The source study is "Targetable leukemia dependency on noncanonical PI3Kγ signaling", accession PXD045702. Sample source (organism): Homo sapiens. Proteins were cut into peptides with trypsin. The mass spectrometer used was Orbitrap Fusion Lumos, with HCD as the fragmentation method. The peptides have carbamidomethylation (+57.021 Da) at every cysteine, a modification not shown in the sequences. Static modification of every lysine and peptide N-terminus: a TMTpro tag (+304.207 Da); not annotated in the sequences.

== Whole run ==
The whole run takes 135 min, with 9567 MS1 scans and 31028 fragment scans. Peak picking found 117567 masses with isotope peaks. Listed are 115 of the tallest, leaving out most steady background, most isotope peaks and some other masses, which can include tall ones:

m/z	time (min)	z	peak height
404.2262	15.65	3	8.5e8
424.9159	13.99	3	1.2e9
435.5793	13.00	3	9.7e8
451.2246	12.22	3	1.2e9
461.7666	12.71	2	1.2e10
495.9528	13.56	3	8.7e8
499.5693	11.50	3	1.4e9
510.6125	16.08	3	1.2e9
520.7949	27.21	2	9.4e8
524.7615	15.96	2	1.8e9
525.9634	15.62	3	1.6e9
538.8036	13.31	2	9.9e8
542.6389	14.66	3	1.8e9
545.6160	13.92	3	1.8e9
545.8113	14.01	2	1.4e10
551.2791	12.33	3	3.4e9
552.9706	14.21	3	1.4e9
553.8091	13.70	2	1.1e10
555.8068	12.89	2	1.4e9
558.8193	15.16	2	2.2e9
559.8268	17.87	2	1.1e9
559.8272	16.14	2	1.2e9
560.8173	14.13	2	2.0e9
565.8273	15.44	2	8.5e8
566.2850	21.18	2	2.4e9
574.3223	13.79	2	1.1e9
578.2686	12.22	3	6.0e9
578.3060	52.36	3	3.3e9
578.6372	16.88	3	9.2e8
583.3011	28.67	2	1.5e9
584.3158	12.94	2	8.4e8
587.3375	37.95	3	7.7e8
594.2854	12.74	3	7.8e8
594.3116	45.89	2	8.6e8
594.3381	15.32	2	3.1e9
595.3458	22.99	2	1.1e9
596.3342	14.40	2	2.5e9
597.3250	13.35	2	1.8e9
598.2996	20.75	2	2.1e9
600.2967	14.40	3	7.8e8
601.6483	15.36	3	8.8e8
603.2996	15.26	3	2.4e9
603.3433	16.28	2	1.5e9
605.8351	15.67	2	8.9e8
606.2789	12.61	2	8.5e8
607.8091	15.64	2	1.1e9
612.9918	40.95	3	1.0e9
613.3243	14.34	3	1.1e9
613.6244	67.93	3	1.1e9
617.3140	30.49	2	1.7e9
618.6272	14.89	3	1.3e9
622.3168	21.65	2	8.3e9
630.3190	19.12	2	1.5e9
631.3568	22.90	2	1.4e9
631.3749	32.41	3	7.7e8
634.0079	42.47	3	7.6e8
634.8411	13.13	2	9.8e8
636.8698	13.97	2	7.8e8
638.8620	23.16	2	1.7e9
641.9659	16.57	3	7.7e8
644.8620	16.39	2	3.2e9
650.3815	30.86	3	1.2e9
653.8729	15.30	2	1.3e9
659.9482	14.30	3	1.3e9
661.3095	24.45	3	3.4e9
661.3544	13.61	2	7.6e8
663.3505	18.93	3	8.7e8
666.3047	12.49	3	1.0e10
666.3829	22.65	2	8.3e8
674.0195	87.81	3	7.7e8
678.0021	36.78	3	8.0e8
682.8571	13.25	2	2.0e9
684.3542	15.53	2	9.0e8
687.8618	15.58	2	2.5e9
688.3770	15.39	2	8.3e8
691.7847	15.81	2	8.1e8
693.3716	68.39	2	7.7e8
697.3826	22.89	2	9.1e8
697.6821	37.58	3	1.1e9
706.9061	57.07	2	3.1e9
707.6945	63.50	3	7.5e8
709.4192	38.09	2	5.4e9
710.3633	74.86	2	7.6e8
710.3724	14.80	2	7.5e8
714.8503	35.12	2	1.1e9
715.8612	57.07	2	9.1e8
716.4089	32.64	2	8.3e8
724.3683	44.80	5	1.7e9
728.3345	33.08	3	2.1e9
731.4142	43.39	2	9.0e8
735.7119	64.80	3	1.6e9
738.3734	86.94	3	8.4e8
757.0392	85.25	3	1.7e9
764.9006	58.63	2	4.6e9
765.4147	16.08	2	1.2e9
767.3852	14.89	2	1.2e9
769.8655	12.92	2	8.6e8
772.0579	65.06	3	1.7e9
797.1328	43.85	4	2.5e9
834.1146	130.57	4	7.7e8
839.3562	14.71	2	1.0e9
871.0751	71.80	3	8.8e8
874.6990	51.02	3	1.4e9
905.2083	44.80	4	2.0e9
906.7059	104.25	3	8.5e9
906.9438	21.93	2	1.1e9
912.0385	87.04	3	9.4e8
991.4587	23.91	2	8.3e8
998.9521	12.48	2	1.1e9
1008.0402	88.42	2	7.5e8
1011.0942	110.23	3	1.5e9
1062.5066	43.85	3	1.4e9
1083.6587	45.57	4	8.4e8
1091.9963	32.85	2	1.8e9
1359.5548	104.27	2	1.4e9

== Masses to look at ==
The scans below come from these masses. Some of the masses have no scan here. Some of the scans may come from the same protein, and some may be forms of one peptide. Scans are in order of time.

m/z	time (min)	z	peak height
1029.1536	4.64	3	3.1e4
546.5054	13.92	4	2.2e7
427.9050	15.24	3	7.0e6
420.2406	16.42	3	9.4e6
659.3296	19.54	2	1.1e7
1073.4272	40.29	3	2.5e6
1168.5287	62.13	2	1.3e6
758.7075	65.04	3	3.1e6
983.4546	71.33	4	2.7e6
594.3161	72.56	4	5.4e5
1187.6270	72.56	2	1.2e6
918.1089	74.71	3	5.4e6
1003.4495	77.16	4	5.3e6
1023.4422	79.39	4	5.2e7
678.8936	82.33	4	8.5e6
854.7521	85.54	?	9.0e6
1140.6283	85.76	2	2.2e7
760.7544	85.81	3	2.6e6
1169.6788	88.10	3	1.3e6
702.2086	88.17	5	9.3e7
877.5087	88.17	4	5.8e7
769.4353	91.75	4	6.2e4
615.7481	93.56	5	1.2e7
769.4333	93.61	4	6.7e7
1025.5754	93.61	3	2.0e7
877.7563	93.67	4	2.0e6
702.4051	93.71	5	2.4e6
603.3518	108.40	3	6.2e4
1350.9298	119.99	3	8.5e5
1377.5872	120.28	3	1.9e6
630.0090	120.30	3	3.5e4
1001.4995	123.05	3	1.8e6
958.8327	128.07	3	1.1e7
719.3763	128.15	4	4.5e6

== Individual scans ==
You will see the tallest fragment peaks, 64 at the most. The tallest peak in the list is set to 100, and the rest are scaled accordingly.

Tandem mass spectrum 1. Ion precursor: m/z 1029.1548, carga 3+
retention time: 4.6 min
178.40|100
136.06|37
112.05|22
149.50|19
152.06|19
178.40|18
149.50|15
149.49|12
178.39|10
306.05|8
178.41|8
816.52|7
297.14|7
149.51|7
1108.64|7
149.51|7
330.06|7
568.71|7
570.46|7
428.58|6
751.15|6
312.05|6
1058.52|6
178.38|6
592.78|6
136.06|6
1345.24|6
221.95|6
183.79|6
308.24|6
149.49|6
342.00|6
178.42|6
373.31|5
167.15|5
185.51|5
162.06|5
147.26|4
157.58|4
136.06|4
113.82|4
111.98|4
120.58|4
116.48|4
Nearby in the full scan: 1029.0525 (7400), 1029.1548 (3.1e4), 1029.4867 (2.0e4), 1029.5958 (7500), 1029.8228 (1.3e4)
What each peak is: none made
Possible peptides: unidentified

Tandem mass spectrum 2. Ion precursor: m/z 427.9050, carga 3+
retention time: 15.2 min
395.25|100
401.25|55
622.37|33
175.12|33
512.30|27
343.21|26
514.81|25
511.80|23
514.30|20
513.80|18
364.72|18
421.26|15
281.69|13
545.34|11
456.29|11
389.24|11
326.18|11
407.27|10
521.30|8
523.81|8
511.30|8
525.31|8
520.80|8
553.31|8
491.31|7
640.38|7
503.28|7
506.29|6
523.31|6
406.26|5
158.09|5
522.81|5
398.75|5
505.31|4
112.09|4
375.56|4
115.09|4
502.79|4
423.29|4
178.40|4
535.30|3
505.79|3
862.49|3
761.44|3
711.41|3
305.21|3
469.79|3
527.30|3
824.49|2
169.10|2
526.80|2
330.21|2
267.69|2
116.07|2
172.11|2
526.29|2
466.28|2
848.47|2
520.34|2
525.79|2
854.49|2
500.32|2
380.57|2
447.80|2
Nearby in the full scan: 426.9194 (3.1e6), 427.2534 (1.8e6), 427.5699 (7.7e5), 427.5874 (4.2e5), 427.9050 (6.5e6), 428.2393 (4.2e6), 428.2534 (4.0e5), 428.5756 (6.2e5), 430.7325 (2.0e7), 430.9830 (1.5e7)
What each peak is: 175.12 = y1, 343.21 = y3, 172.11 = y3^2, 456.29 = y4, 406.26 = b1, 281.69 = b2^2, 330.21 = b3^2, 158.09 = y1-17, 326.18 = y3-17, 525.31 = y5-98, 622.37 = y6-98, 545.34 = b2-17, 364.72 = b4-98^2, 421.26 = b5-98^2, 469.79 = b6-98^2, 505.31 = b7-98^2, 395.25 = precursor-98^3, 169.10 = int. PA, 112.09 = immonium R-17, 305.21 = whole tag
Possible peptides:
- TRPS[Phospho]LPAR [0.99]

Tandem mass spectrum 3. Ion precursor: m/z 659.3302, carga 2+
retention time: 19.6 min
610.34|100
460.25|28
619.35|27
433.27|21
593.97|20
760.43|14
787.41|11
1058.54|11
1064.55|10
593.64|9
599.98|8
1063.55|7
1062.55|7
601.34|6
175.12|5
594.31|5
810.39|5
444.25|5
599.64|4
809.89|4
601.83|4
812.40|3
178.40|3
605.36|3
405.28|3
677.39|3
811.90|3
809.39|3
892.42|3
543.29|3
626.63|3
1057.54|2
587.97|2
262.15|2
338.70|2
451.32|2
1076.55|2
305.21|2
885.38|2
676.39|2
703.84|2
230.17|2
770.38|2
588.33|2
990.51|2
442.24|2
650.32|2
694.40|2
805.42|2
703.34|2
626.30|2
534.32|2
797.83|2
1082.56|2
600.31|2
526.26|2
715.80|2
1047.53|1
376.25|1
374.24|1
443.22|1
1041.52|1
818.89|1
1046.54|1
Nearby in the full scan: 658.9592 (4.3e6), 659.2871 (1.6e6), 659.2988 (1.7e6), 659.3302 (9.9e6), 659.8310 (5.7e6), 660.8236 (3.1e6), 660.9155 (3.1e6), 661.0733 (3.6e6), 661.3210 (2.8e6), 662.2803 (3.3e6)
What each peak is: 175.12 = y1, 262.15 = y2, 460.25 = y4, 885.38 = y7, 433.27 = b1, 677.39 = b3, 442.24 = y4-18, 443.22 = y4-17, 543.29 = y5-98, 787.41 = y7-98, 760.43 = b4-98, 405.28 = a1, 610.34 = precursor-98^2, 650.32 = precursor-18^2, 305.21 = whole tag
Possible peptides:
- QPFT[Phospho]PTSR [0.98]

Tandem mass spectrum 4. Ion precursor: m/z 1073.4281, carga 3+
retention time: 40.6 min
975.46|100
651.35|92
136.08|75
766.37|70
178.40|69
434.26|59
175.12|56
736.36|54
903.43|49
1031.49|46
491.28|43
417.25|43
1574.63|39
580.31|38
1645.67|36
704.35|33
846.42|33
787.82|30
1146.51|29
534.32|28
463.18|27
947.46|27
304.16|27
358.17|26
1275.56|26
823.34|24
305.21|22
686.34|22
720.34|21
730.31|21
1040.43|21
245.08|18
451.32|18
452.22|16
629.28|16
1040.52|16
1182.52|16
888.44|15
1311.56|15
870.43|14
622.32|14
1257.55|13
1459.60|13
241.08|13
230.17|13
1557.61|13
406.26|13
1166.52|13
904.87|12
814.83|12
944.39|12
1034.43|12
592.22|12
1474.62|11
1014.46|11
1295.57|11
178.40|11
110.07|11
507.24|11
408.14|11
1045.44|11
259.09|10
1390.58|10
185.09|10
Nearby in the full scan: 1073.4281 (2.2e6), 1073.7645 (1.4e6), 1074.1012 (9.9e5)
What each peak is: none made
Possible peptides: unassigned

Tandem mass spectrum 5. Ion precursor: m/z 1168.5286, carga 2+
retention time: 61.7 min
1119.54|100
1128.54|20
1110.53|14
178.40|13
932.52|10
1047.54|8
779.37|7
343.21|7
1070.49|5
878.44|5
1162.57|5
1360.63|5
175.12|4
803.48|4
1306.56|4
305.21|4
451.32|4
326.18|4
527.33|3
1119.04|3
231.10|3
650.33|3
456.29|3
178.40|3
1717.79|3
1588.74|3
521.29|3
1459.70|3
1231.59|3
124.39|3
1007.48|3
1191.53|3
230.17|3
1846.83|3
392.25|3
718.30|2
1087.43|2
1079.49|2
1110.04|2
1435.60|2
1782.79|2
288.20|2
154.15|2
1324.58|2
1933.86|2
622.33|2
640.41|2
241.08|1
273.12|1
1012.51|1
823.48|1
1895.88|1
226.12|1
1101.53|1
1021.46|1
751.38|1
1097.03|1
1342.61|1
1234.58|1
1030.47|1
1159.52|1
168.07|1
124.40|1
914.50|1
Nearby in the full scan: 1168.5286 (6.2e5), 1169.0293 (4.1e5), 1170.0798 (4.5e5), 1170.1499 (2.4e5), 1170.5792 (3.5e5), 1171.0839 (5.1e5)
What each peak is: 175.12 = y1, 343.21 = y3, 456.29 = y4, 527.33 = y5, 640.41 = y6, 803.48 = y7, 932.52 = y8, 1047.54 = y9, 1162.57 = y10, 392.25 = b1, 521.29 = b2, 650.33 = b3, 779.37 = b4, 878.44 = b5, 1007.48 = b6, 326.18 = y3-17, 914.50 = y8-18, 1231.59 = y11-98, 1360.63 = y12-98, 1459.70 = y13-98, 1588.74 = y14-98, 1717.79 = y15-98, 1846.83 = y16-98, 1191.53 = b8-98, 1306.56 = b9-98, 1435.60 = b10-98, 1782.79 = b13-98, 1895.88 = b14-98, 622.33 = a3, 751.38 = a4, 1119.54 = precursor-98^2, 1159.52 = precursor-18^2, 305.21 = whole tag
Possible peptides:
- SEEEVES[Phospho]DDEYLALPAR [0.99]

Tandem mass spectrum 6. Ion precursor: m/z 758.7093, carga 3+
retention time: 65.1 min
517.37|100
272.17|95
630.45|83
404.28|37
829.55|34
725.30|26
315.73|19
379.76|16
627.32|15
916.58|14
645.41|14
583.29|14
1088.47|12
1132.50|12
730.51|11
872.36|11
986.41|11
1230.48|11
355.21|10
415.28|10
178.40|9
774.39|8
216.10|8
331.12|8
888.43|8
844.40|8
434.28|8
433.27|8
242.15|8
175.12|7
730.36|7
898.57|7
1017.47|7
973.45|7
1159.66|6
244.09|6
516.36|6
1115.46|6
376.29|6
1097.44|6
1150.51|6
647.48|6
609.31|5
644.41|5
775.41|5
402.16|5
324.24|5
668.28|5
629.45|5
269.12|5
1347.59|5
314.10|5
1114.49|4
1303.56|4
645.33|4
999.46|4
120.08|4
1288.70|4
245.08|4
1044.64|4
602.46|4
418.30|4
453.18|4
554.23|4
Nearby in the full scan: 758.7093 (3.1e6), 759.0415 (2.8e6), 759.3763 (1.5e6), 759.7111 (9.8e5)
What each peak is: 175.12 = y1, 272.17 = y2, 453.18 = y3, 554.23 = y4, 668.28 = y5, 725.30 = y6, 872.36 = y7, 986.41 = y8, 1115.46 = y9, 1230.48 = y10, 404.28 = b1, 517.37 = b2, 630.45 = b3, 829.55 = b5, 916.58 = b6, 1044.64 = b7, 1159.66 = b8, 1288.70 = b9, 355.21 = y3-98, 627.32 = y6-98, 774.39 = y7-98, 888.43 = y8-98, 1017.47 = y9-98, 1097.44 = y9-18, 1132.50 = y10-98, 1347.59 = y12-98, 898.57 = b6-18, 376.29 = a1, 602.46 = a3, 216.10 = int. SQ, 242.15 = int. LQ, 244.09 = int. QD, 245.08 = int. DE, 331.12 = int. SQD, 402.16 = int. ASQD, 120.08 = immonium F
Possible peptides:
- VLLQASQDENFGNTT[Phospho]PR [0.99]

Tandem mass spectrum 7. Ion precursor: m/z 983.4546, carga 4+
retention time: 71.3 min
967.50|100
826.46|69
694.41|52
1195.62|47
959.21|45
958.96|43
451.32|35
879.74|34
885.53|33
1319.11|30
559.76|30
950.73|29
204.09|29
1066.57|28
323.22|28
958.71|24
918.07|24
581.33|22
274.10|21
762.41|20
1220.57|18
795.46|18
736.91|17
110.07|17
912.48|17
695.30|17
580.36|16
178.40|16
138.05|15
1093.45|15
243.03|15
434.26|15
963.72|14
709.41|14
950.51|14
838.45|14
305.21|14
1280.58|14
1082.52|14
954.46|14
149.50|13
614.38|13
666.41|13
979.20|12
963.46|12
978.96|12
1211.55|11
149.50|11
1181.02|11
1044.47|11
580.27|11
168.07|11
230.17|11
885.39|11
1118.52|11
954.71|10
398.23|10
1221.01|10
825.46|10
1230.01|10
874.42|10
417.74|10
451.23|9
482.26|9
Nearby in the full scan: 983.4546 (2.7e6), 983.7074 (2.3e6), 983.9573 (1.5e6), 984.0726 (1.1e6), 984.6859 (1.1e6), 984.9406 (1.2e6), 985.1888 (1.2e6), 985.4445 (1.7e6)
What each peak is: 451.32 = y1, 614.38 = y2, 826.46 = y4, 482.26 = y5^2, 736.91 = y10^2, 580.27 = b2, 695.30 = b3, 1093.45 = b17^2, 1230.01 = b19^2, 1118.52 = b7-98, 559.76 = b7-98^2, 1044.47 = b17-98^2, 1181.02 = b19-98^2, 1221.01 = b19-18^2, 958.96 = precursor-98^4, 978.96 = precursor-18^4, 979.20 = precursor-17^4, 110.07 = immonium H, 305.21 = whole tag, 959.21 = precursor-98^4+i
Possible peptides:
- CDDS[Phospho]PRTPSNTPSAEADWSPGLELHPDYK [0.60]
- CDDSPRT[Phospho]PSNTPSAEADWSPGLELHPDYK [0.25]

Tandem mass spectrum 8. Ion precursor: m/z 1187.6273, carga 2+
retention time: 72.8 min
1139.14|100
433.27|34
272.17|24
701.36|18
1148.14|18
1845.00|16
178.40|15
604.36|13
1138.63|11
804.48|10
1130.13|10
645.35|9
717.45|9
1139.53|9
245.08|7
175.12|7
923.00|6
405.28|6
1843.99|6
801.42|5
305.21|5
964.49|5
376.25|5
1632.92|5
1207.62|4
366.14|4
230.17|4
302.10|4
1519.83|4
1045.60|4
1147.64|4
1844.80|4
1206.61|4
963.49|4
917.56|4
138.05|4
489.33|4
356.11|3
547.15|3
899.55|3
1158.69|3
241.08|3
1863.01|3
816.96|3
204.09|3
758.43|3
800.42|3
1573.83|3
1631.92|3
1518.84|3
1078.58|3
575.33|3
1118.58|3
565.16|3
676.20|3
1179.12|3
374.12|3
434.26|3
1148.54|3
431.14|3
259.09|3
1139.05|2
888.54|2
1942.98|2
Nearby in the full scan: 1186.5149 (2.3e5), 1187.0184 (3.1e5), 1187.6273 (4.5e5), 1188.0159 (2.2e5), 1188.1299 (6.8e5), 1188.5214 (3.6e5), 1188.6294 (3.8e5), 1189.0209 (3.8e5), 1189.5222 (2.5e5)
What each peak is: 175.12 = y1, 272.17 = y2, 433.27 = b1, 645.35 = b3, 758.43 = b4, 1118.58 = b7, 1045.60 = y8-98, 1158.69 = y9-98, 1518.84 = y12-98, 1631.92 = y13-98, 1843.99 = y15-98, 405.28 = a1, 1138.63 = precursor-98^2, 1179.12 = precursor-17^2, 305.21 = whole tag, 1519.83 = y12-98+i, 1632.92 = y13-98+i
Possible peptides:
- QPDISCILGTGGKS[Phospho]PR [0.85]
- QPDISCILGT[Phospho]GGKSPR [0.05]

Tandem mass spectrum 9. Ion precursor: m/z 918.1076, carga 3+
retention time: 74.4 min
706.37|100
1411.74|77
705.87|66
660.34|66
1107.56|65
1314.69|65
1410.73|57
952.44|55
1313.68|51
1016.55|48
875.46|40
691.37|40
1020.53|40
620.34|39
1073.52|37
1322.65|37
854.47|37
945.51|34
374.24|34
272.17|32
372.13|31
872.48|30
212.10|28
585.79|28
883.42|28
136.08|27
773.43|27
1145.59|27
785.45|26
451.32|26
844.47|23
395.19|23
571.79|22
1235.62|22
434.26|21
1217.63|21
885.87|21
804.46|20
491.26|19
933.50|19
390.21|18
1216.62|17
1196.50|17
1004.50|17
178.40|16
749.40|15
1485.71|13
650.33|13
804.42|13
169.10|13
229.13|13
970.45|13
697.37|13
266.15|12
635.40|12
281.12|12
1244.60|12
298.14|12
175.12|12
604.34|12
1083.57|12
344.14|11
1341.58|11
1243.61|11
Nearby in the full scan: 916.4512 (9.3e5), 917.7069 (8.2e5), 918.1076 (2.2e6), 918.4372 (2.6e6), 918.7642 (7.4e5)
What each peak is: 175.12 = y1, 272.17 = y2, 660.34 = y6, 773.43 = y7, 844.47 = y8, 945.51 = y9, 1016.55 = y10, 1145.59 = y11, 1216.62 = y12, 1313.68 = y13, 1410.73 = y14, 705.87 = y14^2, 883.42 = b5, 970.45 = b6, 1341.58 = b9, 785.45 = b5-98, 872.48 = b6-98, 952.44 = b6-18, 1083.57 = b8-98, 1243.61 = b9-98, 266.15 = int. PPA, 298.14 = int. PAE, 372.13 = int. PNC, 395.19 = int. PPAE, 706.37 = y14^2+i, 1217.63 = y12+i, 1244.60 = b9-98+i, 1314.69 = y13+i, 1411.74 = y14+i
Possible peptides:
- S[Phospho]PTNVSPNCPPAEATALPFSGPR isolated at M+1 [0.90]
- SPT[Phospho]NVSPNCPPAEATALPFSGPR isolated at M+1 [0.10]

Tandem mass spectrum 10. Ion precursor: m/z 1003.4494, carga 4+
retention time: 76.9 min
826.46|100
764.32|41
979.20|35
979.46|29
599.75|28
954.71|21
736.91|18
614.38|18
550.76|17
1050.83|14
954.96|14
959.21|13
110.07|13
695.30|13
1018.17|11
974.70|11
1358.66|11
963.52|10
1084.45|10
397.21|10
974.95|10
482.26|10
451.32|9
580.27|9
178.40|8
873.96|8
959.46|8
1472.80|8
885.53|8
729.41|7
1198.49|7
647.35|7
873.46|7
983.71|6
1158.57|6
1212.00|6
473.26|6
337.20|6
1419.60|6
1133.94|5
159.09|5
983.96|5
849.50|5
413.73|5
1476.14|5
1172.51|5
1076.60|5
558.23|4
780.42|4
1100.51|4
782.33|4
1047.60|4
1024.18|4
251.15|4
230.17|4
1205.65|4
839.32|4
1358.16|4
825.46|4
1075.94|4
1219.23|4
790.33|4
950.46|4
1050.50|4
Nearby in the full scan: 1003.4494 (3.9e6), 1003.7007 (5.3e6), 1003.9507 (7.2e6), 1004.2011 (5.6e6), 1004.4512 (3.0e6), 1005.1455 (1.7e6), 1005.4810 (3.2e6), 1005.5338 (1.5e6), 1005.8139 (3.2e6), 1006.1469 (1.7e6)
What each peak is: 451.32 = y1, 614.38 = y2, 729.41 = y3, 826.46 = y4, 413.73 = y4^2, 963.52 = y5, 482.26 = y5^2, 1076.60 = y6, 1205.65 = y7, 1472.80 = y10, 736.91 = y10^2, 780.42 = y11^2, 873.46 = y12^2, 1158.57 = y18^2, 1358.16 = y22^2, 1050.50 = y25^3, 580.27 = b2, 695.30 = b3, 558.23 = b6^2, 473.26 = y5-18^2, 764.32 = b4-98, 1198.49 = b7-98, 599.75 = b7-98^2, 839.32 = b11-18^2, 1084.45 = b17-98^2, 251.15 = int. LH, 397.21 = int. PGLE, 647.35 = int. PGLELH, 110.07 = immonium H, 159.09 = immonium W, 873.96 = y12^2+i, 1358.66 = y22^2+i
Possible peptides:
- CDDS[Phospho]PRT[Phospho]PSNTPSAEADWSPGLELHPDYK [0.95]

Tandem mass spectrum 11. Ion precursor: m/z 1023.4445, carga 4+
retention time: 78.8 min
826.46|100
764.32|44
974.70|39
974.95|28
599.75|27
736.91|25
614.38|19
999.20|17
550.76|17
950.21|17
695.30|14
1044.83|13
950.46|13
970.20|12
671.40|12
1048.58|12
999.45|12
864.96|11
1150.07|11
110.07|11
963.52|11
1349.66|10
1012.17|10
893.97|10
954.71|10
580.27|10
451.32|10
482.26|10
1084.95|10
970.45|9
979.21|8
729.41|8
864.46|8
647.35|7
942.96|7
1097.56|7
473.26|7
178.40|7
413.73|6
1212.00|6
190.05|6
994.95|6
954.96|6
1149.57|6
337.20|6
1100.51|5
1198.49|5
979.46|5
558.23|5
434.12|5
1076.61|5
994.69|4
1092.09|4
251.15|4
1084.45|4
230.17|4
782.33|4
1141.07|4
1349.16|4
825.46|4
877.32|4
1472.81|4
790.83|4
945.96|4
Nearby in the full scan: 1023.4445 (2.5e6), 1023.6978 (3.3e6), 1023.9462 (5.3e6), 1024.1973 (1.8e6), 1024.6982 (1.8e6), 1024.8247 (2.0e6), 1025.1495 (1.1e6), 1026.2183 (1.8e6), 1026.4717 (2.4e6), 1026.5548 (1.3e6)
Compared with scan 10, this peptide measures about 79.98 Da heavier. Shared peaks include scan 10's y3, y4, y4^2, y5, y5^2, y6, y10 and y10^2.
What each peak is: 451.32 = y1, 614.38 = y2, 729.41 = y3, 826.46 = y4, 413.73 = y4^2, 963.52 = y5, 482.26 = y5^2, 1076.61 = y6, 1472.81 = y10, 736.91 = y10^2, 580.27 = b2, 695.30 = b3, 558.23 = b6^2, 473.26 = y5-18^2, 864.46 = y12-98^2, 1149.57 = y18-98^2, 1349.16 = y22-98^2, 764.32 = b4-98, 1198.49 = b7-98, 599.75 = b7-98^2, 1084.45 = b17-98^2, 251.15 = int. LH, 647.35 = int. PGLELH, 110.07 = immonium H, 864.96 = y12-98^2+i, 1084.95 = b17-98^2+i, 1150.07 = y18-98^2+i, 1349.66 = y22-98^2+i
Possible peptides:
- CDDS[Phospho]PRT[Phospho]PSNTPSAEADWS[Phospho]PGLELHPDYK [0.80]

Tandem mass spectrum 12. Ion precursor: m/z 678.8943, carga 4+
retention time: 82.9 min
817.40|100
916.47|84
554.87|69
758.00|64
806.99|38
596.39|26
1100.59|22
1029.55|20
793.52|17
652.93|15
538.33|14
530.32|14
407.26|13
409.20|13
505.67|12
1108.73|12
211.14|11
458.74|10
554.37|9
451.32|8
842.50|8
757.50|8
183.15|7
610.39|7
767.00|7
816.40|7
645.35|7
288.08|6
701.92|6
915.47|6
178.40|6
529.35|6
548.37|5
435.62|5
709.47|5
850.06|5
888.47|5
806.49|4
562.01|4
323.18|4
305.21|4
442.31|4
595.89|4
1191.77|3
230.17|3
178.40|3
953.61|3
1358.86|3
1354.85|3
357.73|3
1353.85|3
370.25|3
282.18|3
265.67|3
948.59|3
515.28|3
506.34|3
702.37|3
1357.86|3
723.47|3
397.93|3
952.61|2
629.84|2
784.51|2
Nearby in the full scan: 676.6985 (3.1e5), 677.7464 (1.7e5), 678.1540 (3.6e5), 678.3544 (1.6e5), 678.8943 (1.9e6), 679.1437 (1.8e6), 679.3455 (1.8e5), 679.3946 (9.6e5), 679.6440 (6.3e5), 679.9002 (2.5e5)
What each peak is: 451.32 = y1, 442.31 = y2^2, 506.34 = y3^2, 1108.73 = y4, 554.87 = y4^2, 370.25 = y4^3, 701.92 = y6^2, 806.99 = y8^2, 538.33 = y8^3, 842.50 = y9^2, 562.01 = y9^3, 530.32 = b2, 645.35 = b3, 702.37 = b4, 817.40 = b5, 916.47 = b6, 1029.55 = b7, 1100.59 = b8, 1191.77 = y5-98, 596.39 = y5-98^2, 652.93 = y6-98^2, 709.47 = y7-98^2, 758.00 = y8-98^2, 793.52 = y9-98^2, 850.06 = y10-98^2, 888.47 = a6, 183.15 = int. PL-28, 211.14 = int. PL, 282.18 = int. IAP, 288.08 = int. DGD, 305.21 = whole tag
Possible peptides:
- PQDGDVIAPLIT[Phospho]PQKK [0.99]

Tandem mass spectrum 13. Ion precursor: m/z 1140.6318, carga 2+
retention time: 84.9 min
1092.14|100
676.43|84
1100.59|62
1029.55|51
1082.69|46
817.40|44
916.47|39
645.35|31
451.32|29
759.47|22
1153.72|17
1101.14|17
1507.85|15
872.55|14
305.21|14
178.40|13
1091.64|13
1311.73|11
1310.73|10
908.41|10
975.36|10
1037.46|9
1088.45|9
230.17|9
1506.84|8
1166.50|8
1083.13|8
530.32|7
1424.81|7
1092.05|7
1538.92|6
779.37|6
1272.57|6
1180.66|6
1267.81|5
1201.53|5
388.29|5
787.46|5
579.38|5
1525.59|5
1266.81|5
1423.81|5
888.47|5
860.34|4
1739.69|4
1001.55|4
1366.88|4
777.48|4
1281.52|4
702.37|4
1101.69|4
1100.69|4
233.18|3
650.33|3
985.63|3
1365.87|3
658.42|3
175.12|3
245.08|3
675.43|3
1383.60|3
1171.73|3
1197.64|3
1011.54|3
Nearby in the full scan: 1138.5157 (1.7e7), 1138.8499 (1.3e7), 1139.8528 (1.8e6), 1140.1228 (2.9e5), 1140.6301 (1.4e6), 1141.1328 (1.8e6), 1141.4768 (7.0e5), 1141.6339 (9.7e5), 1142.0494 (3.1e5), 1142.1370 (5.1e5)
Against scan 12, this peptide measures about 432.30 Da lighter. Recurring here: that scan's b2, b3, b4, b5, b6, b7, b8 and y1. Moved by the same mass: that scan's y4 to 676.43 (y3 here).
What each peak is: 451.32 = y1, 579.38 = y2, 676.43 = y3, 1180.66 = y7, 530.32 = b2, 645.35 = b3, 702.37 = b4, 817.40 = b5, 916.47 = b6, 1029.55 = b7, 1100.59 = b8, 1197.64 = b9, 1310.73 = b10, 1423.81 = b11, 658.42 = y3-18, 759.47 = y4-98, 872.55 = y5-98, 985.63 = y6-98, 1082.69 = y7-98, 1153.72 = y8-98, 1266.81 = y9-98, 1365.87 = y10-98, 1011.54 = b7-18, 1506.84 = b12-98, 888.47 = a6, 1001.55 = a7, 1091.64 = precursor-98^2, 305.21 = whole tag, 1267.81 = y9-98+i, 1311.73 = b10+i, 1366.88 = y10-98+i, 1424.81 = b11+i
Possible peptides:
- PQDGDVIAPLIT[Phospho]PQK [0.99]

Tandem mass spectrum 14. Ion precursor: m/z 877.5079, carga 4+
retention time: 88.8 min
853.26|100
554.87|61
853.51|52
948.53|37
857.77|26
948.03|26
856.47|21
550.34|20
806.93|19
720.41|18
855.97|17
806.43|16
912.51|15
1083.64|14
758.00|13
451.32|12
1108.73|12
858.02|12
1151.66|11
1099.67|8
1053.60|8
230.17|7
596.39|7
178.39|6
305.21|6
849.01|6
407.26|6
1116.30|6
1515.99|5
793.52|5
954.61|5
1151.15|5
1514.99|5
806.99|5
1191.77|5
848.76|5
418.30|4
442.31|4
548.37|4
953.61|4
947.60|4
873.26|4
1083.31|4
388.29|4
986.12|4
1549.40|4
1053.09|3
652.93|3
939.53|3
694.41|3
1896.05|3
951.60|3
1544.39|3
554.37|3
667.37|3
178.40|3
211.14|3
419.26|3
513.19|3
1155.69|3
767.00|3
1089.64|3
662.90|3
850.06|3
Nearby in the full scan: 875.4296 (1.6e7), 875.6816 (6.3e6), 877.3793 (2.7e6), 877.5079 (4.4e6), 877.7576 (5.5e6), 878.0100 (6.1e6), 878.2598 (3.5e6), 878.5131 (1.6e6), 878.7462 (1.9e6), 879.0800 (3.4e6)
Compared with scan 12, the neutral mass is about 794.45 Da heavier. Shared peaks include scan 12's y1, y2^2, y4, y4^2 and y8^2.
What each peak is: 451.32 = y1, 442.31 = y2^2, 1108.73 = y4, 554.87 = y4^2, 806.99 = y8^2, 419.26 = b1, 667.37 = b3, 1099.67 = b4, 550.34 = b4^2, 662.90 = b6^2, 720.41 = b7^2, 806.43 = b9^2, 855.97 = b10^2, 912.51 = b11^2, 948.03 = b12^2, 1053.09 = b14^2, 1191.77 = y5-98, 596.39 = y5-98^2, 652.93 = y6-98^2, 1514.99 = y8-98, 758.00 = y8-98^2, 793.52 = y9-98^2, 850.06 = y10-98^2, 1155.69 = y16-98^2, 1151.15 = b16-98^2, 873.26 = precursor-17^4, 211.14 = int. PL, 513.19 = int. PQDGD, 305.21 = whole tag, 806.93 = b9^2+i, 856.47 = b10^2+i, 948.53 = b12^2+i, 1053.60 = b14^2+i, 1151.66 = b16-98^2+i, 1515.99 = y8-98+i
Possible peptides:
- NFTKPQDGDVIAPLIT[Phospho]PQKK [0.99]

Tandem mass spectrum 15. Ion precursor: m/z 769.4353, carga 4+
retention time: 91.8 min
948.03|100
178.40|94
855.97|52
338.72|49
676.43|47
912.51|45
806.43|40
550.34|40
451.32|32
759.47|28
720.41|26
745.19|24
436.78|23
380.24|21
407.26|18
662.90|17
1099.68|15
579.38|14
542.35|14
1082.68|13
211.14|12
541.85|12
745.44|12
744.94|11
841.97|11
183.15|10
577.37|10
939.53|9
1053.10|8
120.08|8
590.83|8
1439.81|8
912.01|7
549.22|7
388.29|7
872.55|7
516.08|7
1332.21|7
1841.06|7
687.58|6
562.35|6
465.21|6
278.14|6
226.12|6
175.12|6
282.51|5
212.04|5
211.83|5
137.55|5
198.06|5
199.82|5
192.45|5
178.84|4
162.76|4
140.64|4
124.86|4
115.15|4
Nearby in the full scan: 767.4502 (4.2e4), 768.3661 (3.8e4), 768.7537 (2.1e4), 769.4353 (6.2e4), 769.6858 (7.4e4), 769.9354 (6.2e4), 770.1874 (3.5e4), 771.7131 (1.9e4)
Against scan 14, this peptide measures about 432.29 Da lighter. Recurring here: scan 14's b6^2, b7^2, b9^2, b10^2, b11^2, b12^2, b14^2 and y1. Shifted by that mass, divided by the ion's charge: scan 14's y4 to 676.43 (y3 here), y4^2 to 338.72 (y3^2 here), y8^2 to 590.83 (y7^2 here).
What each peak is: 451.32 = y1, 579.38 = y2, 676.43 = y3, 338.72 = y3^2, 590.83 = y7^2, 1099.68 = b4, 550.34 = b4^2, 662.90 = b6^2, 1439.81 = b7, 720.41 = b7^2, 806.43 = b9^2, 855.97 = b10^2, 912.51 = b11^2, 948.03 = b12^2, 1053.10 = b14^2, 562.35 = y2-17, 759.47 = y4-98, 380.24 = y4-98^2, 872.55 = y5-98, 436.78 = y5-98^2, 1082.68 = y7-98, 541.85 = y7-98^2, 577.37 = y8-98^2, 744.94 = precursor-98^4, 183.15 = int. PL-28, 211.14 = int. PL, 226.12 = int. PQ, 120.08 = immonium F, 542.35 = y7-98^2+i, 745.19 = precursor-98^4+i, 745.44 = precursor-98^4+2i
Possible peptides:
- NFTKPQDGDVIAPLIT[Phospho]PQK [0.99]

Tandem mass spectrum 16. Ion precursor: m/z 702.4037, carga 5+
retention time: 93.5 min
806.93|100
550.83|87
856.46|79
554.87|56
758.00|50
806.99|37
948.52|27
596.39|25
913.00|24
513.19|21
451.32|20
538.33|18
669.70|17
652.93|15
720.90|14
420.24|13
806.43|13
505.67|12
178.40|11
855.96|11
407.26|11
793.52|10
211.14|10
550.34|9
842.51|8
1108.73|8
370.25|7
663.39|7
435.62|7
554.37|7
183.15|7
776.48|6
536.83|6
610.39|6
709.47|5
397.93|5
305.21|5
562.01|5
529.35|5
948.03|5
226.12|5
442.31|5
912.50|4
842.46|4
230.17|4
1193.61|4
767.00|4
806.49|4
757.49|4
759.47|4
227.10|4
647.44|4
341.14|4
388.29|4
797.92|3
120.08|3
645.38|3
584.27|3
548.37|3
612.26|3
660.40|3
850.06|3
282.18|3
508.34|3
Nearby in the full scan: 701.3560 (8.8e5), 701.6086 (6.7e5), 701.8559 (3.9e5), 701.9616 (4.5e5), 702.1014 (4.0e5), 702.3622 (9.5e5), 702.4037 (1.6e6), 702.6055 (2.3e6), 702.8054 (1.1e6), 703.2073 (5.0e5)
Compared with scan 14, this peptide measures about 0.98 Da heavier. Shared peaks include that scan's y1, y2^2, y4, y4^2 and y8^2. Moved by the same mass, divided by the ion's charge: scan 14's b1 to 420.24, b4^2 to 550.83, b6^2 to 663.39, b7^2 to 720.90, b9^2 to 806.93.
What each peak is: 451.32 = y1, 442.31 = y2^2, 1108.73 = y4, 554.87 = y4^2, 370.25 = y4^3, 645.38 = y5^2, 806.99 = y8^2, 538.33 = y8^3, 842.51 = y9^2, 562.01 = y9^3, 420.24 = b1, 550.83 = b4^2, 663.39 = b6^2, 720.90 = b7^2, 806.93 = b9^2, 856.46 = b10^2, 913.00 = b11^2, 948.52 = b12^2, 596.39 = y5-98^2, 652.93 = y6-98^2, 709.47 = y7-98^2, 758.00 = y8-98^2, 793.52 = y9-98^2, 850.06 = y10-98^2, 797.92 = b9-18^2, 183.15 = int. PL-28, 211.14 = int. PL, 226.12 = int. PQ, 282.18 = int. IAP, 341.14 = int. PQD, 513.19 = int. PQDGD, 612.26 = int. PQDGDV, 759.47 = int. TKPQ, 120.08 = immonium F, 305.21 = whole tag
Possible peptides:
- N[Deamidated]FTKPQDGDVIAPLIT[Phospho]PQKK [0.90]

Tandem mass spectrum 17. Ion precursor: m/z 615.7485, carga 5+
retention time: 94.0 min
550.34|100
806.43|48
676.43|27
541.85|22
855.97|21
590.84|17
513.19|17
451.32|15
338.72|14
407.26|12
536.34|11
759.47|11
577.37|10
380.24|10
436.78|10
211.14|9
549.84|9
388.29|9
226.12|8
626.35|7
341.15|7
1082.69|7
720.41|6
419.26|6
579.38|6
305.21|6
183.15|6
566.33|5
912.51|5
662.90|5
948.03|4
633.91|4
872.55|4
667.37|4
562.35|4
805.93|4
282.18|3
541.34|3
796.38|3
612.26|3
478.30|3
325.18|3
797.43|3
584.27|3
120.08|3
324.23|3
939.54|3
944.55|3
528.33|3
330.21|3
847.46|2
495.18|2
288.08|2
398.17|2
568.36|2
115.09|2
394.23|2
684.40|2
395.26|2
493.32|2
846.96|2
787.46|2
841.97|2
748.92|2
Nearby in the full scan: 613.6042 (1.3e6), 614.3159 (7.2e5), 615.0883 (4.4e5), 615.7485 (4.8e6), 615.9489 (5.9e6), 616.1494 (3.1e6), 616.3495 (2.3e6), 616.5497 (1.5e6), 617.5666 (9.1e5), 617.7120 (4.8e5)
The same neutral mass as scan 15, in a different charge state, but 2 min later. Shared peaks include that scan's b10^2, b11^2, b12^2, y1, y2, y3, y3^2 and y7^2.
What each peak is: 451.32 = y1, 579.38 = y2, 676.43 = y3, 338.72 = y3^2, 590.84 = y7^2, 626.35 = y8^2, 419.26 = b1, 566.33 = b2, 667.37 = b3, 550.34 = b4^2, 662.90 = b6^2, 720.41 = b7^2, 748.92 = b8^2, 806.43 = b9^2, 855.97 = b10^2, 912.51 = b11^2, 948.03 = b12^2, 562.35 = y2-17, 330.21 = y3-17^2, 759.47 = y4-98, 380.24 = y4-98^2, 872.55 = y5-98, 436.78 = y5-98^2, 493.32 = y6-98^2, 1082.69 = y7-98, 541.85 = y7-98^2, 577.37 = y8-98^2, 633.91 = y9-98^2, 939.54 = y15-98^2, 541.34 = b4-18^2, 797.43 = b9-18^2, 846.96 = b10-18^2, 847.46 = b10-17^2, 183.15 = int. PL-28, 211.14 = int. PL, 226.12 = int. PQ, 282.18 = int. IAP, 288.08 = int. DGD, 324.23 = int. PLI, 341.15 = int. PQD, 395.26 = int. IAPL, 398.17 = int. PQDG, 513.19 = int. PQDGD, 612.26 = int. PQDGDV, 120.08 = immonium F, 305.21 = whole tag
Possible peptides:
- NFTKPQDGDVIAPLIT[Phospho]PQK [0.99]

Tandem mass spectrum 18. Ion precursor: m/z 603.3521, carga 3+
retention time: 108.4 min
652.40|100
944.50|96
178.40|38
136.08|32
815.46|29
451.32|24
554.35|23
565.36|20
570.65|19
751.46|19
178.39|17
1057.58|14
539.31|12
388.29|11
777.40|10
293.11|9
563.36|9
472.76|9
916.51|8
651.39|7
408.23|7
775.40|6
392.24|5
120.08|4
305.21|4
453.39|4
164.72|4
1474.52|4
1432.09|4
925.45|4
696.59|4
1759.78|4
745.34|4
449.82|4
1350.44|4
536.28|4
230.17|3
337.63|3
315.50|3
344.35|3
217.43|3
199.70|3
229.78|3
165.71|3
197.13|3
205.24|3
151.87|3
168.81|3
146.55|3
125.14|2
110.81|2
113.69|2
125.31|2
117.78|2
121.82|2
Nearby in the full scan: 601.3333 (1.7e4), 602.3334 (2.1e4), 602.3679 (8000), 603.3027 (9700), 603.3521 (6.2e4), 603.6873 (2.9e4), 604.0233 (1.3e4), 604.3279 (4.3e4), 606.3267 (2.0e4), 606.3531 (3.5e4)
What each peak is: 451.32 = y1, 565.36 = y2, 751.46 = y4, 392.24 = b1, 539.31 = b2, 652.40 = b3, 815.46 = b4, 944.50 = b5, 1057.58 = b6, 916.51 = a5, 293.11 = int. YE, 120.08 = immonium F, 136.08 = immonium Y, 305.21 = whole tag
Possible peptides:
- SFLYEIVSNK [0.99]

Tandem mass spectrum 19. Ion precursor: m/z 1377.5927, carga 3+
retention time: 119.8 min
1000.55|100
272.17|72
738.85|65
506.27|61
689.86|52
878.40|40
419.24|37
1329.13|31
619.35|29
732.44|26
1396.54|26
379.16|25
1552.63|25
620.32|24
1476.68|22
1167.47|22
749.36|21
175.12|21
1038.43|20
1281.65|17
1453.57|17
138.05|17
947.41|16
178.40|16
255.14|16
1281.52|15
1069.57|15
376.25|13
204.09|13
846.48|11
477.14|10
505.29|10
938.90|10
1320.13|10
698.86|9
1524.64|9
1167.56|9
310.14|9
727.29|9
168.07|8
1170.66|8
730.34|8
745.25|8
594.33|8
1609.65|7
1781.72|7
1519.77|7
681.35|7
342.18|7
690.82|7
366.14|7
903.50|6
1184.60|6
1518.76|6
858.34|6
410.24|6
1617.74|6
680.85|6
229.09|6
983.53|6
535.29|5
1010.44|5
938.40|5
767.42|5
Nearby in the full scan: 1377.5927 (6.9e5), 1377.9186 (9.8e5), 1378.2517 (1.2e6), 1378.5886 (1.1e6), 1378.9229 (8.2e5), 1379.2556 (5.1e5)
What each peak is: 175.12 = y1, 272.17 = y2, 419.24 = y3, 506.27 = y4, 619.35 = y5, 732.44 = y6, 846.48 = y7, 903.50 = y8, 1000.55 = y9, 1167.56 = y10, 1476.68 = y13, 738.85 = y13^2, 376.25 = b1, 505.29 = b2, 620.32 = b3, 749.36 = b4, 878.40 = b5, 1038.43 = b6, 1167.47 = b7, 1281.52 = b8, 1396.54 = b9, 1453.57 = b10, 1552.63 = b11, 1609.65 = b12, 255.14 = y2-17, 983.53 = y9-17, 1069.57 = y10-98, 535.29 = y10-98^2, 1184.60 = y11-98, 1281.65 = y12-98, 689.86 = y13-98^2, 730.34 = y13-17^2, 1010.44 = a6, 1524.64 = a11, 229.09 = int. GGN, 310.14 = int. PPD, 342.18 = int. GGNL, 477.14 = int. PPDS[Phospho]
Possible peptides:
- AEDEECENDGVGGNLLCSYGT[Phospho]PPDS[Phospho]PGNLLSFPR [0.45]
- AEDEECENDGVGGNLLCS[Phospho]YGTPPDS[Phospho]PGNLLSFPR [0.40]

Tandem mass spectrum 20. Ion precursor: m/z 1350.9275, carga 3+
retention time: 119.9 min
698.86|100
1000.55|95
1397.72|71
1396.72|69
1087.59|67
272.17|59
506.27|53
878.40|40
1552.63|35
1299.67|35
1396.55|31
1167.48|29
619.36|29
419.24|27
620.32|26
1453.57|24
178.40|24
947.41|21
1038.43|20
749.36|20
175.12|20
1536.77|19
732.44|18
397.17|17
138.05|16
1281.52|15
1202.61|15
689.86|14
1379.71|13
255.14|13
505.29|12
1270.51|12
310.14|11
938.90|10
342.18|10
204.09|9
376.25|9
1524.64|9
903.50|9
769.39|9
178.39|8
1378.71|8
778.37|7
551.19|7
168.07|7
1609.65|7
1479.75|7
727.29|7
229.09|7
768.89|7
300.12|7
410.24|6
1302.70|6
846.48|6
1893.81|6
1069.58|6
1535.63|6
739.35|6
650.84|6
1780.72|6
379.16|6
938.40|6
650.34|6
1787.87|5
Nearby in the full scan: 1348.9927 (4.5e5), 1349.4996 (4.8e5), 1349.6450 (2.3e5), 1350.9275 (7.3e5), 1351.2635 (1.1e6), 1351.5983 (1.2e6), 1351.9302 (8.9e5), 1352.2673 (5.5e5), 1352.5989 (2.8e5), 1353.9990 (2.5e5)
What each peak is: 175.12 = y1, 272.17 = y2, 419.24 = y3, 506.27 = y4, 619.36 = y5, 732.44 = y6, 846.48 = y7, 903.50 = y8, 1000.55 = y9, 1087.59 = y10, 1202.61 = y11, 1299.67 = y12, 650.34 = y12^2, 1396.72 = y13, 698.86 = y13^2, 376.25 = b1, 505.29 = b2, 620.32 = b3, 749.36 = b4, 878.40 = b5, 1038.43 = b6, 1167.48 = b7, 1281.52 = b8, 1396.55 = b9, 1453.57 = b10, 1552.63 = b11, 1609.65 = b12, 1780.72 = b14, 1893.81 = b15, 255.14 = y2-17, 1069.58 = y10-18, 1378.71 = y13-18, 689.86 = y13-18^2, 1479.75 = y14-98, 1536.77 = y15-98, 768.89 = y15-98^2, 1524.64 = a11, 229.09 = int. GGN, 300.12 = int. PDS, 310.14 = int. PPD, 342.18 = int. GGNL, 397.17 = int. PPDS, 650.84 = y12^2+i, 769.39 = y15-98^2+i, 1397.72 = y13+i
Possible peptides:
- AEDEECENDGVGGNLLCSYGT[Phospho]PPDSPGNLLSFPR [0.98]

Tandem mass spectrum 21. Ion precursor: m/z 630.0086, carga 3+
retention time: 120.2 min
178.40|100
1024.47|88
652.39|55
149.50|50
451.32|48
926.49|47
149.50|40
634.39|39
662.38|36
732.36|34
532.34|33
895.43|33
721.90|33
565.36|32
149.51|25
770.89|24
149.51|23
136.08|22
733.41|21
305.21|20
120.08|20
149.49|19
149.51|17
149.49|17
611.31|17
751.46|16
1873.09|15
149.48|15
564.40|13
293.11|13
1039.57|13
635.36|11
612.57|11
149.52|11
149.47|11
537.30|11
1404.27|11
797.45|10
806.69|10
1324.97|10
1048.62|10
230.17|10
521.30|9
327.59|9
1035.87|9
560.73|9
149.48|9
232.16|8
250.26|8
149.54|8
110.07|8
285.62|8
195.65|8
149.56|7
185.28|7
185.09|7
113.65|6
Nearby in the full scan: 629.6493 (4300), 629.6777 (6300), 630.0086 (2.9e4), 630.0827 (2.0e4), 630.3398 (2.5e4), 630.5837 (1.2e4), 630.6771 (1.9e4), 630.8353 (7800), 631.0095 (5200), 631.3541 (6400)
Against scan 18, the neutral mass is about 79.97 Da heavier. Recurring here: scan 18's y1, y2 and y4. Shifted by that mass: that scan's b3 to 732.36, b4 to 895.43, b5 to 1024.47.
What each peak is: 451.32 = y1, 565.36 = y2, 652.39 = y3, 751.46 = y4, 732.36 = b3, 895.43 = b4, 1024.47 = b5, 521.30 = b2-98, 634.39 = b3-98, 797.45 = b4-98, 926.49 = b5-98, 1039.57 = b6-98, 120.08 = immonium F, 136.08 = immonium Y, 305.21 = whole tag
Possible peptides:
- S[Phospho]FLYEIVSNK [0.99]

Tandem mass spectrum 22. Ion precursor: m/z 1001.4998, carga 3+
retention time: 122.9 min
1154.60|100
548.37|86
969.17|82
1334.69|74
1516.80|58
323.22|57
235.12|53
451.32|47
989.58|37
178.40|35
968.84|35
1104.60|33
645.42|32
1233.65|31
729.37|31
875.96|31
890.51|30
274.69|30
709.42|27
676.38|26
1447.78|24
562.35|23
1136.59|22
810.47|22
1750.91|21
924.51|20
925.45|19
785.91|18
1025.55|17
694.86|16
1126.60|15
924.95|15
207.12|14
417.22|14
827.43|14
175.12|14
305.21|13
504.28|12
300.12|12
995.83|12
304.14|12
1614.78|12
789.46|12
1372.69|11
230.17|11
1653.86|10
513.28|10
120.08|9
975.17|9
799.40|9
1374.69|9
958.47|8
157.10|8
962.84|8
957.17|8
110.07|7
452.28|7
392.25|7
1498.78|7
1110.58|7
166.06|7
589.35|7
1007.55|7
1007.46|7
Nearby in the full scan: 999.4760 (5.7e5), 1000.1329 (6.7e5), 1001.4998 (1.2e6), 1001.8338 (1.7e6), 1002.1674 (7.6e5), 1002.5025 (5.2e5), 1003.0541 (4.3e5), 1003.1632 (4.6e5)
What each peak is: 175.12 = y1, 589.35 = y5, 676.38 = y6, 789.46 = y7, 890.51 = y8, 989.58 = y9, 1104.60 = y10, 1233.65 = y11, 1334.69 = y12, 1447.78 = y13, 1614.78 = y14, 924.95 = y16^2, 392.25 = b1, 562.35 = b3, 709.42 = b4, 810.47 = b5, 924.51 = b6, 1025.55 = b7, 1154.60 = b8, 694.86 = b10^2, 1007.46 = b15^2, 1516.80 = y14-98, 1653.86 = y15-98, 827.43 = y15-98^2, 1750.91 = y16-98, 875.96 = y16-98^2, 1007.55 = b7-18, 1136.59 = b8-18, 729.37 = b11-98^2, 785.91 = b12-98^2, 958.47 = b15-98^2, 1126.60 = a8, 968.84 = precursor-98^3, 995.83 = precursor-17^3, 207.12 = int. PH-28, 235.12 = int. PH, 110.07 = immonium H, 120.08 = immonium F, 305.21 = whole tag, 925.45 = y16^2+i, 969.17 = precursor-98^3+i
Possible peptides:
- SGLFTNTEPHS[Phospho]ITEDVTISAVMLR [0.99]

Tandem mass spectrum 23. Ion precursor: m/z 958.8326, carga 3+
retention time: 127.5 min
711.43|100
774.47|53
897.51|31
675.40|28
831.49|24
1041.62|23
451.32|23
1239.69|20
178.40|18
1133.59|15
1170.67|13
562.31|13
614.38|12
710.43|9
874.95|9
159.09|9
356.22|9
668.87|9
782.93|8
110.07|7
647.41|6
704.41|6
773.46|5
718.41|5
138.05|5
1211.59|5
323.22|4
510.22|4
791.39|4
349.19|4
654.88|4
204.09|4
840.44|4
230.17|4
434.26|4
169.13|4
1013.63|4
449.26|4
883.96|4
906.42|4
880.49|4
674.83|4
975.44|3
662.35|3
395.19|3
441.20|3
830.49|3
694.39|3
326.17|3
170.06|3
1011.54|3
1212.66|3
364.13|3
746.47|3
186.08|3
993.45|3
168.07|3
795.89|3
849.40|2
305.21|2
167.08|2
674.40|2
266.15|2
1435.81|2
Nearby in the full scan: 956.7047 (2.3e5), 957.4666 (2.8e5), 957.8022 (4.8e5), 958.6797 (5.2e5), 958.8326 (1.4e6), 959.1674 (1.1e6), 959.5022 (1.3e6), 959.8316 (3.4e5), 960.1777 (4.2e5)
What each peak is: 451.32 = y1, 614.38 = y2, 711.43 = y3, 356.22 = y3^2, 897.51 = y4, 449.26 = y4^2, 1212.66 = y7, 434.26 = b1, 562.31 = b2, 675.40 = b3, 774.47 = b4, 831.49 = b5, 1041.62 = b7, 1170.67 = b8, 880.49 = y4-17, 662.35 = y8-18^2, 1239.69 = b9-98, 1435.81 = b11-98, 647.41 = a3, 746.47 = a4, 1013.63 = a7, 326.17 = int. PVE, 364.13 = int. S[Phospho]PV, 441.20 = int. PVED, 159.09 = immonium W, 305.21 = whole tag
Possible peptides:
- EQIVGPLES[Phospho]PVEDSLWPYK [0.99]

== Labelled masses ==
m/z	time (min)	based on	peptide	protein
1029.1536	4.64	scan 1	no label	-
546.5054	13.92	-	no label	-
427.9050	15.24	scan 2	TRPS[Phospho]LPAR	CEP68
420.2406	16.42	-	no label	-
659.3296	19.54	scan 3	QPFT[Phospho]PTSR	NUP107
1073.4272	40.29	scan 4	no label	-
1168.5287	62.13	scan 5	SEEEVES[Phospho]DDEYLALPAR	CEP68
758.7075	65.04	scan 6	VLLQASQDENFGNTT[Phospho]PR	NUP107
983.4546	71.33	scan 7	CDDS[Phospho]PRTPSNTPSAEADWSPGLELHPDYK (site uncertain)	SAMHD1
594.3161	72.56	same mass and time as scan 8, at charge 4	QPDISCILGTGGKS[Phospho]PR (site uncertain)	NUP107
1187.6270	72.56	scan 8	QPDISCILGTGGKS[Phospho]PR (site uncertain)	NUP107
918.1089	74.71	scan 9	S[Phospho]PTNVSPNCPPAEATALPFSGPR isolated at M+1 (site uncertain)	CEP68
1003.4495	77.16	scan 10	CDDS[Phospho]PRT[Phospho]PSNTPSAEADWSPGLELHPDYK	SAMHD1
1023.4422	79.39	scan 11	CDDS[Phospho]PRT[Phospho]PSNTPSAEADWS[Phospho]PGLELHPDYK (uncertain)	SAMHD1, if the peptide is right
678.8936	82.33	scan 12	PQDGDVIAPLIT[Phospho]PQKK	SAMHD1
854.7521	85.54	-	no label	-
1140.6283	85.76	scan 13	PQDGDVIAPLIT[Phospho]PQK	SAMHD1
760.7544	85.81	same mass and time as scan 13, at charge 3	PQDGDVIAPLIT[Phospho]PQK	SAMHD1
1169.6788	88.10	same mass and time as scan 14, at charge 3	NFTKPQDGDVIAPLIT[Phospho]PQKK	SAMHD1
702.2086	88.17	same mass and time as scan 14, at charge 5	NFTKPQDGDVIAPLIT[Phospho]PQKK	SAMHD1
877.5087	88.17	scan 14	NFTKPQDGDVIAPLIT[Phospho]PQKK	SAMHD1
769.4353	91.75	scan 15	NFTKPQDGDVIAPLIT[Phospho]PQK	SAMHD1
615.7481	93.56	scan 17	NFTKPQDGDVIAPLIT[Phospho]PQK	SAMHD1
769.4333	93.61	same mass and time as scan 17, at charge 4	NFTKPQDGDVIAPLIT[Phospho]PQK	SAMHD1
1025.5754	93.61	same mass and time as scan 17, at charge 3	NFTKPQDGDVIAPLIT[Phospho]PQK	SAMHD1
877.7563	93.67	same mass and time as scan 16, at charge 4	N[Deamidated]FTKPQDGDVIAPLIT[Phospho]PQKK	SAMHD1
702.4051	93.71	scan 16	N[Deamidated]FTKPQDGDVIAPLIT[Phospho]PQKK	SAMHD1
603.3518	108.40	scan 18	SFLYEIVSNK	SAMHD1
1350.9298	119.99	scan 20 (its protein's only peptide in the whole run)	AEDEECENDGVGGNLLCSYGT[Phospho]PPDSPGNLLSFPR	PIP4K2B (rests on one peptide)
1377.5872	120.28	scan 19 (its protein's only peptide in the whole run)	AEDEECENDGVGGNLLCSYGT[Phospho]PPDS[Phospho]PGNLLSFPR (site uncertain)	PIP4K2B (rests on one peptide)
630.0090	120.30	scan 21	S[Phospho]FLYEIVSNK	SAMHD1
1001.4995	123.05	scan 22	SGLFTNTEPHS[Phospho]ITEDVTISAVMLR	NUP107
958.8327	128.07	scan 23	EQIVGPLES[Phospho]PVEDSLWPYK	SAMHD1
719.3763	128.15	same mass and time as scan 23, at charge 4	EQIVGPLES[Phospho]PVEDSLWPYK	SAMHD1

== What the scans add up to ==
- Scans 2, 5 and 9: 3 peptides of Centrosomal protein of 68 kDa (CEP68, Q76N32). These scans cover residues 349-371, 472-488 and 589-596 of its 757 residues.
- Scans 3, 6, 8 and 22: 4 peptides of Nuclear pore complex protein Nup107 (NUP107, P57740). These scans cover residues 32-48, 61-68, 73-88 and 119-142 of its 925 residues.
- Scans 7, 10, 12, 13, 14, 15, 16, 17, 18, 21 and 23: 7 peptides of Deoxynucleoside triphosphate triphosphohydrolase SAMHD1 (SAMHD1, Q9Y3Z3). These scans cover residues 15-43, 270-288, 295-304 and 577-596 of its 626 residues. Scan 11 may belong here too.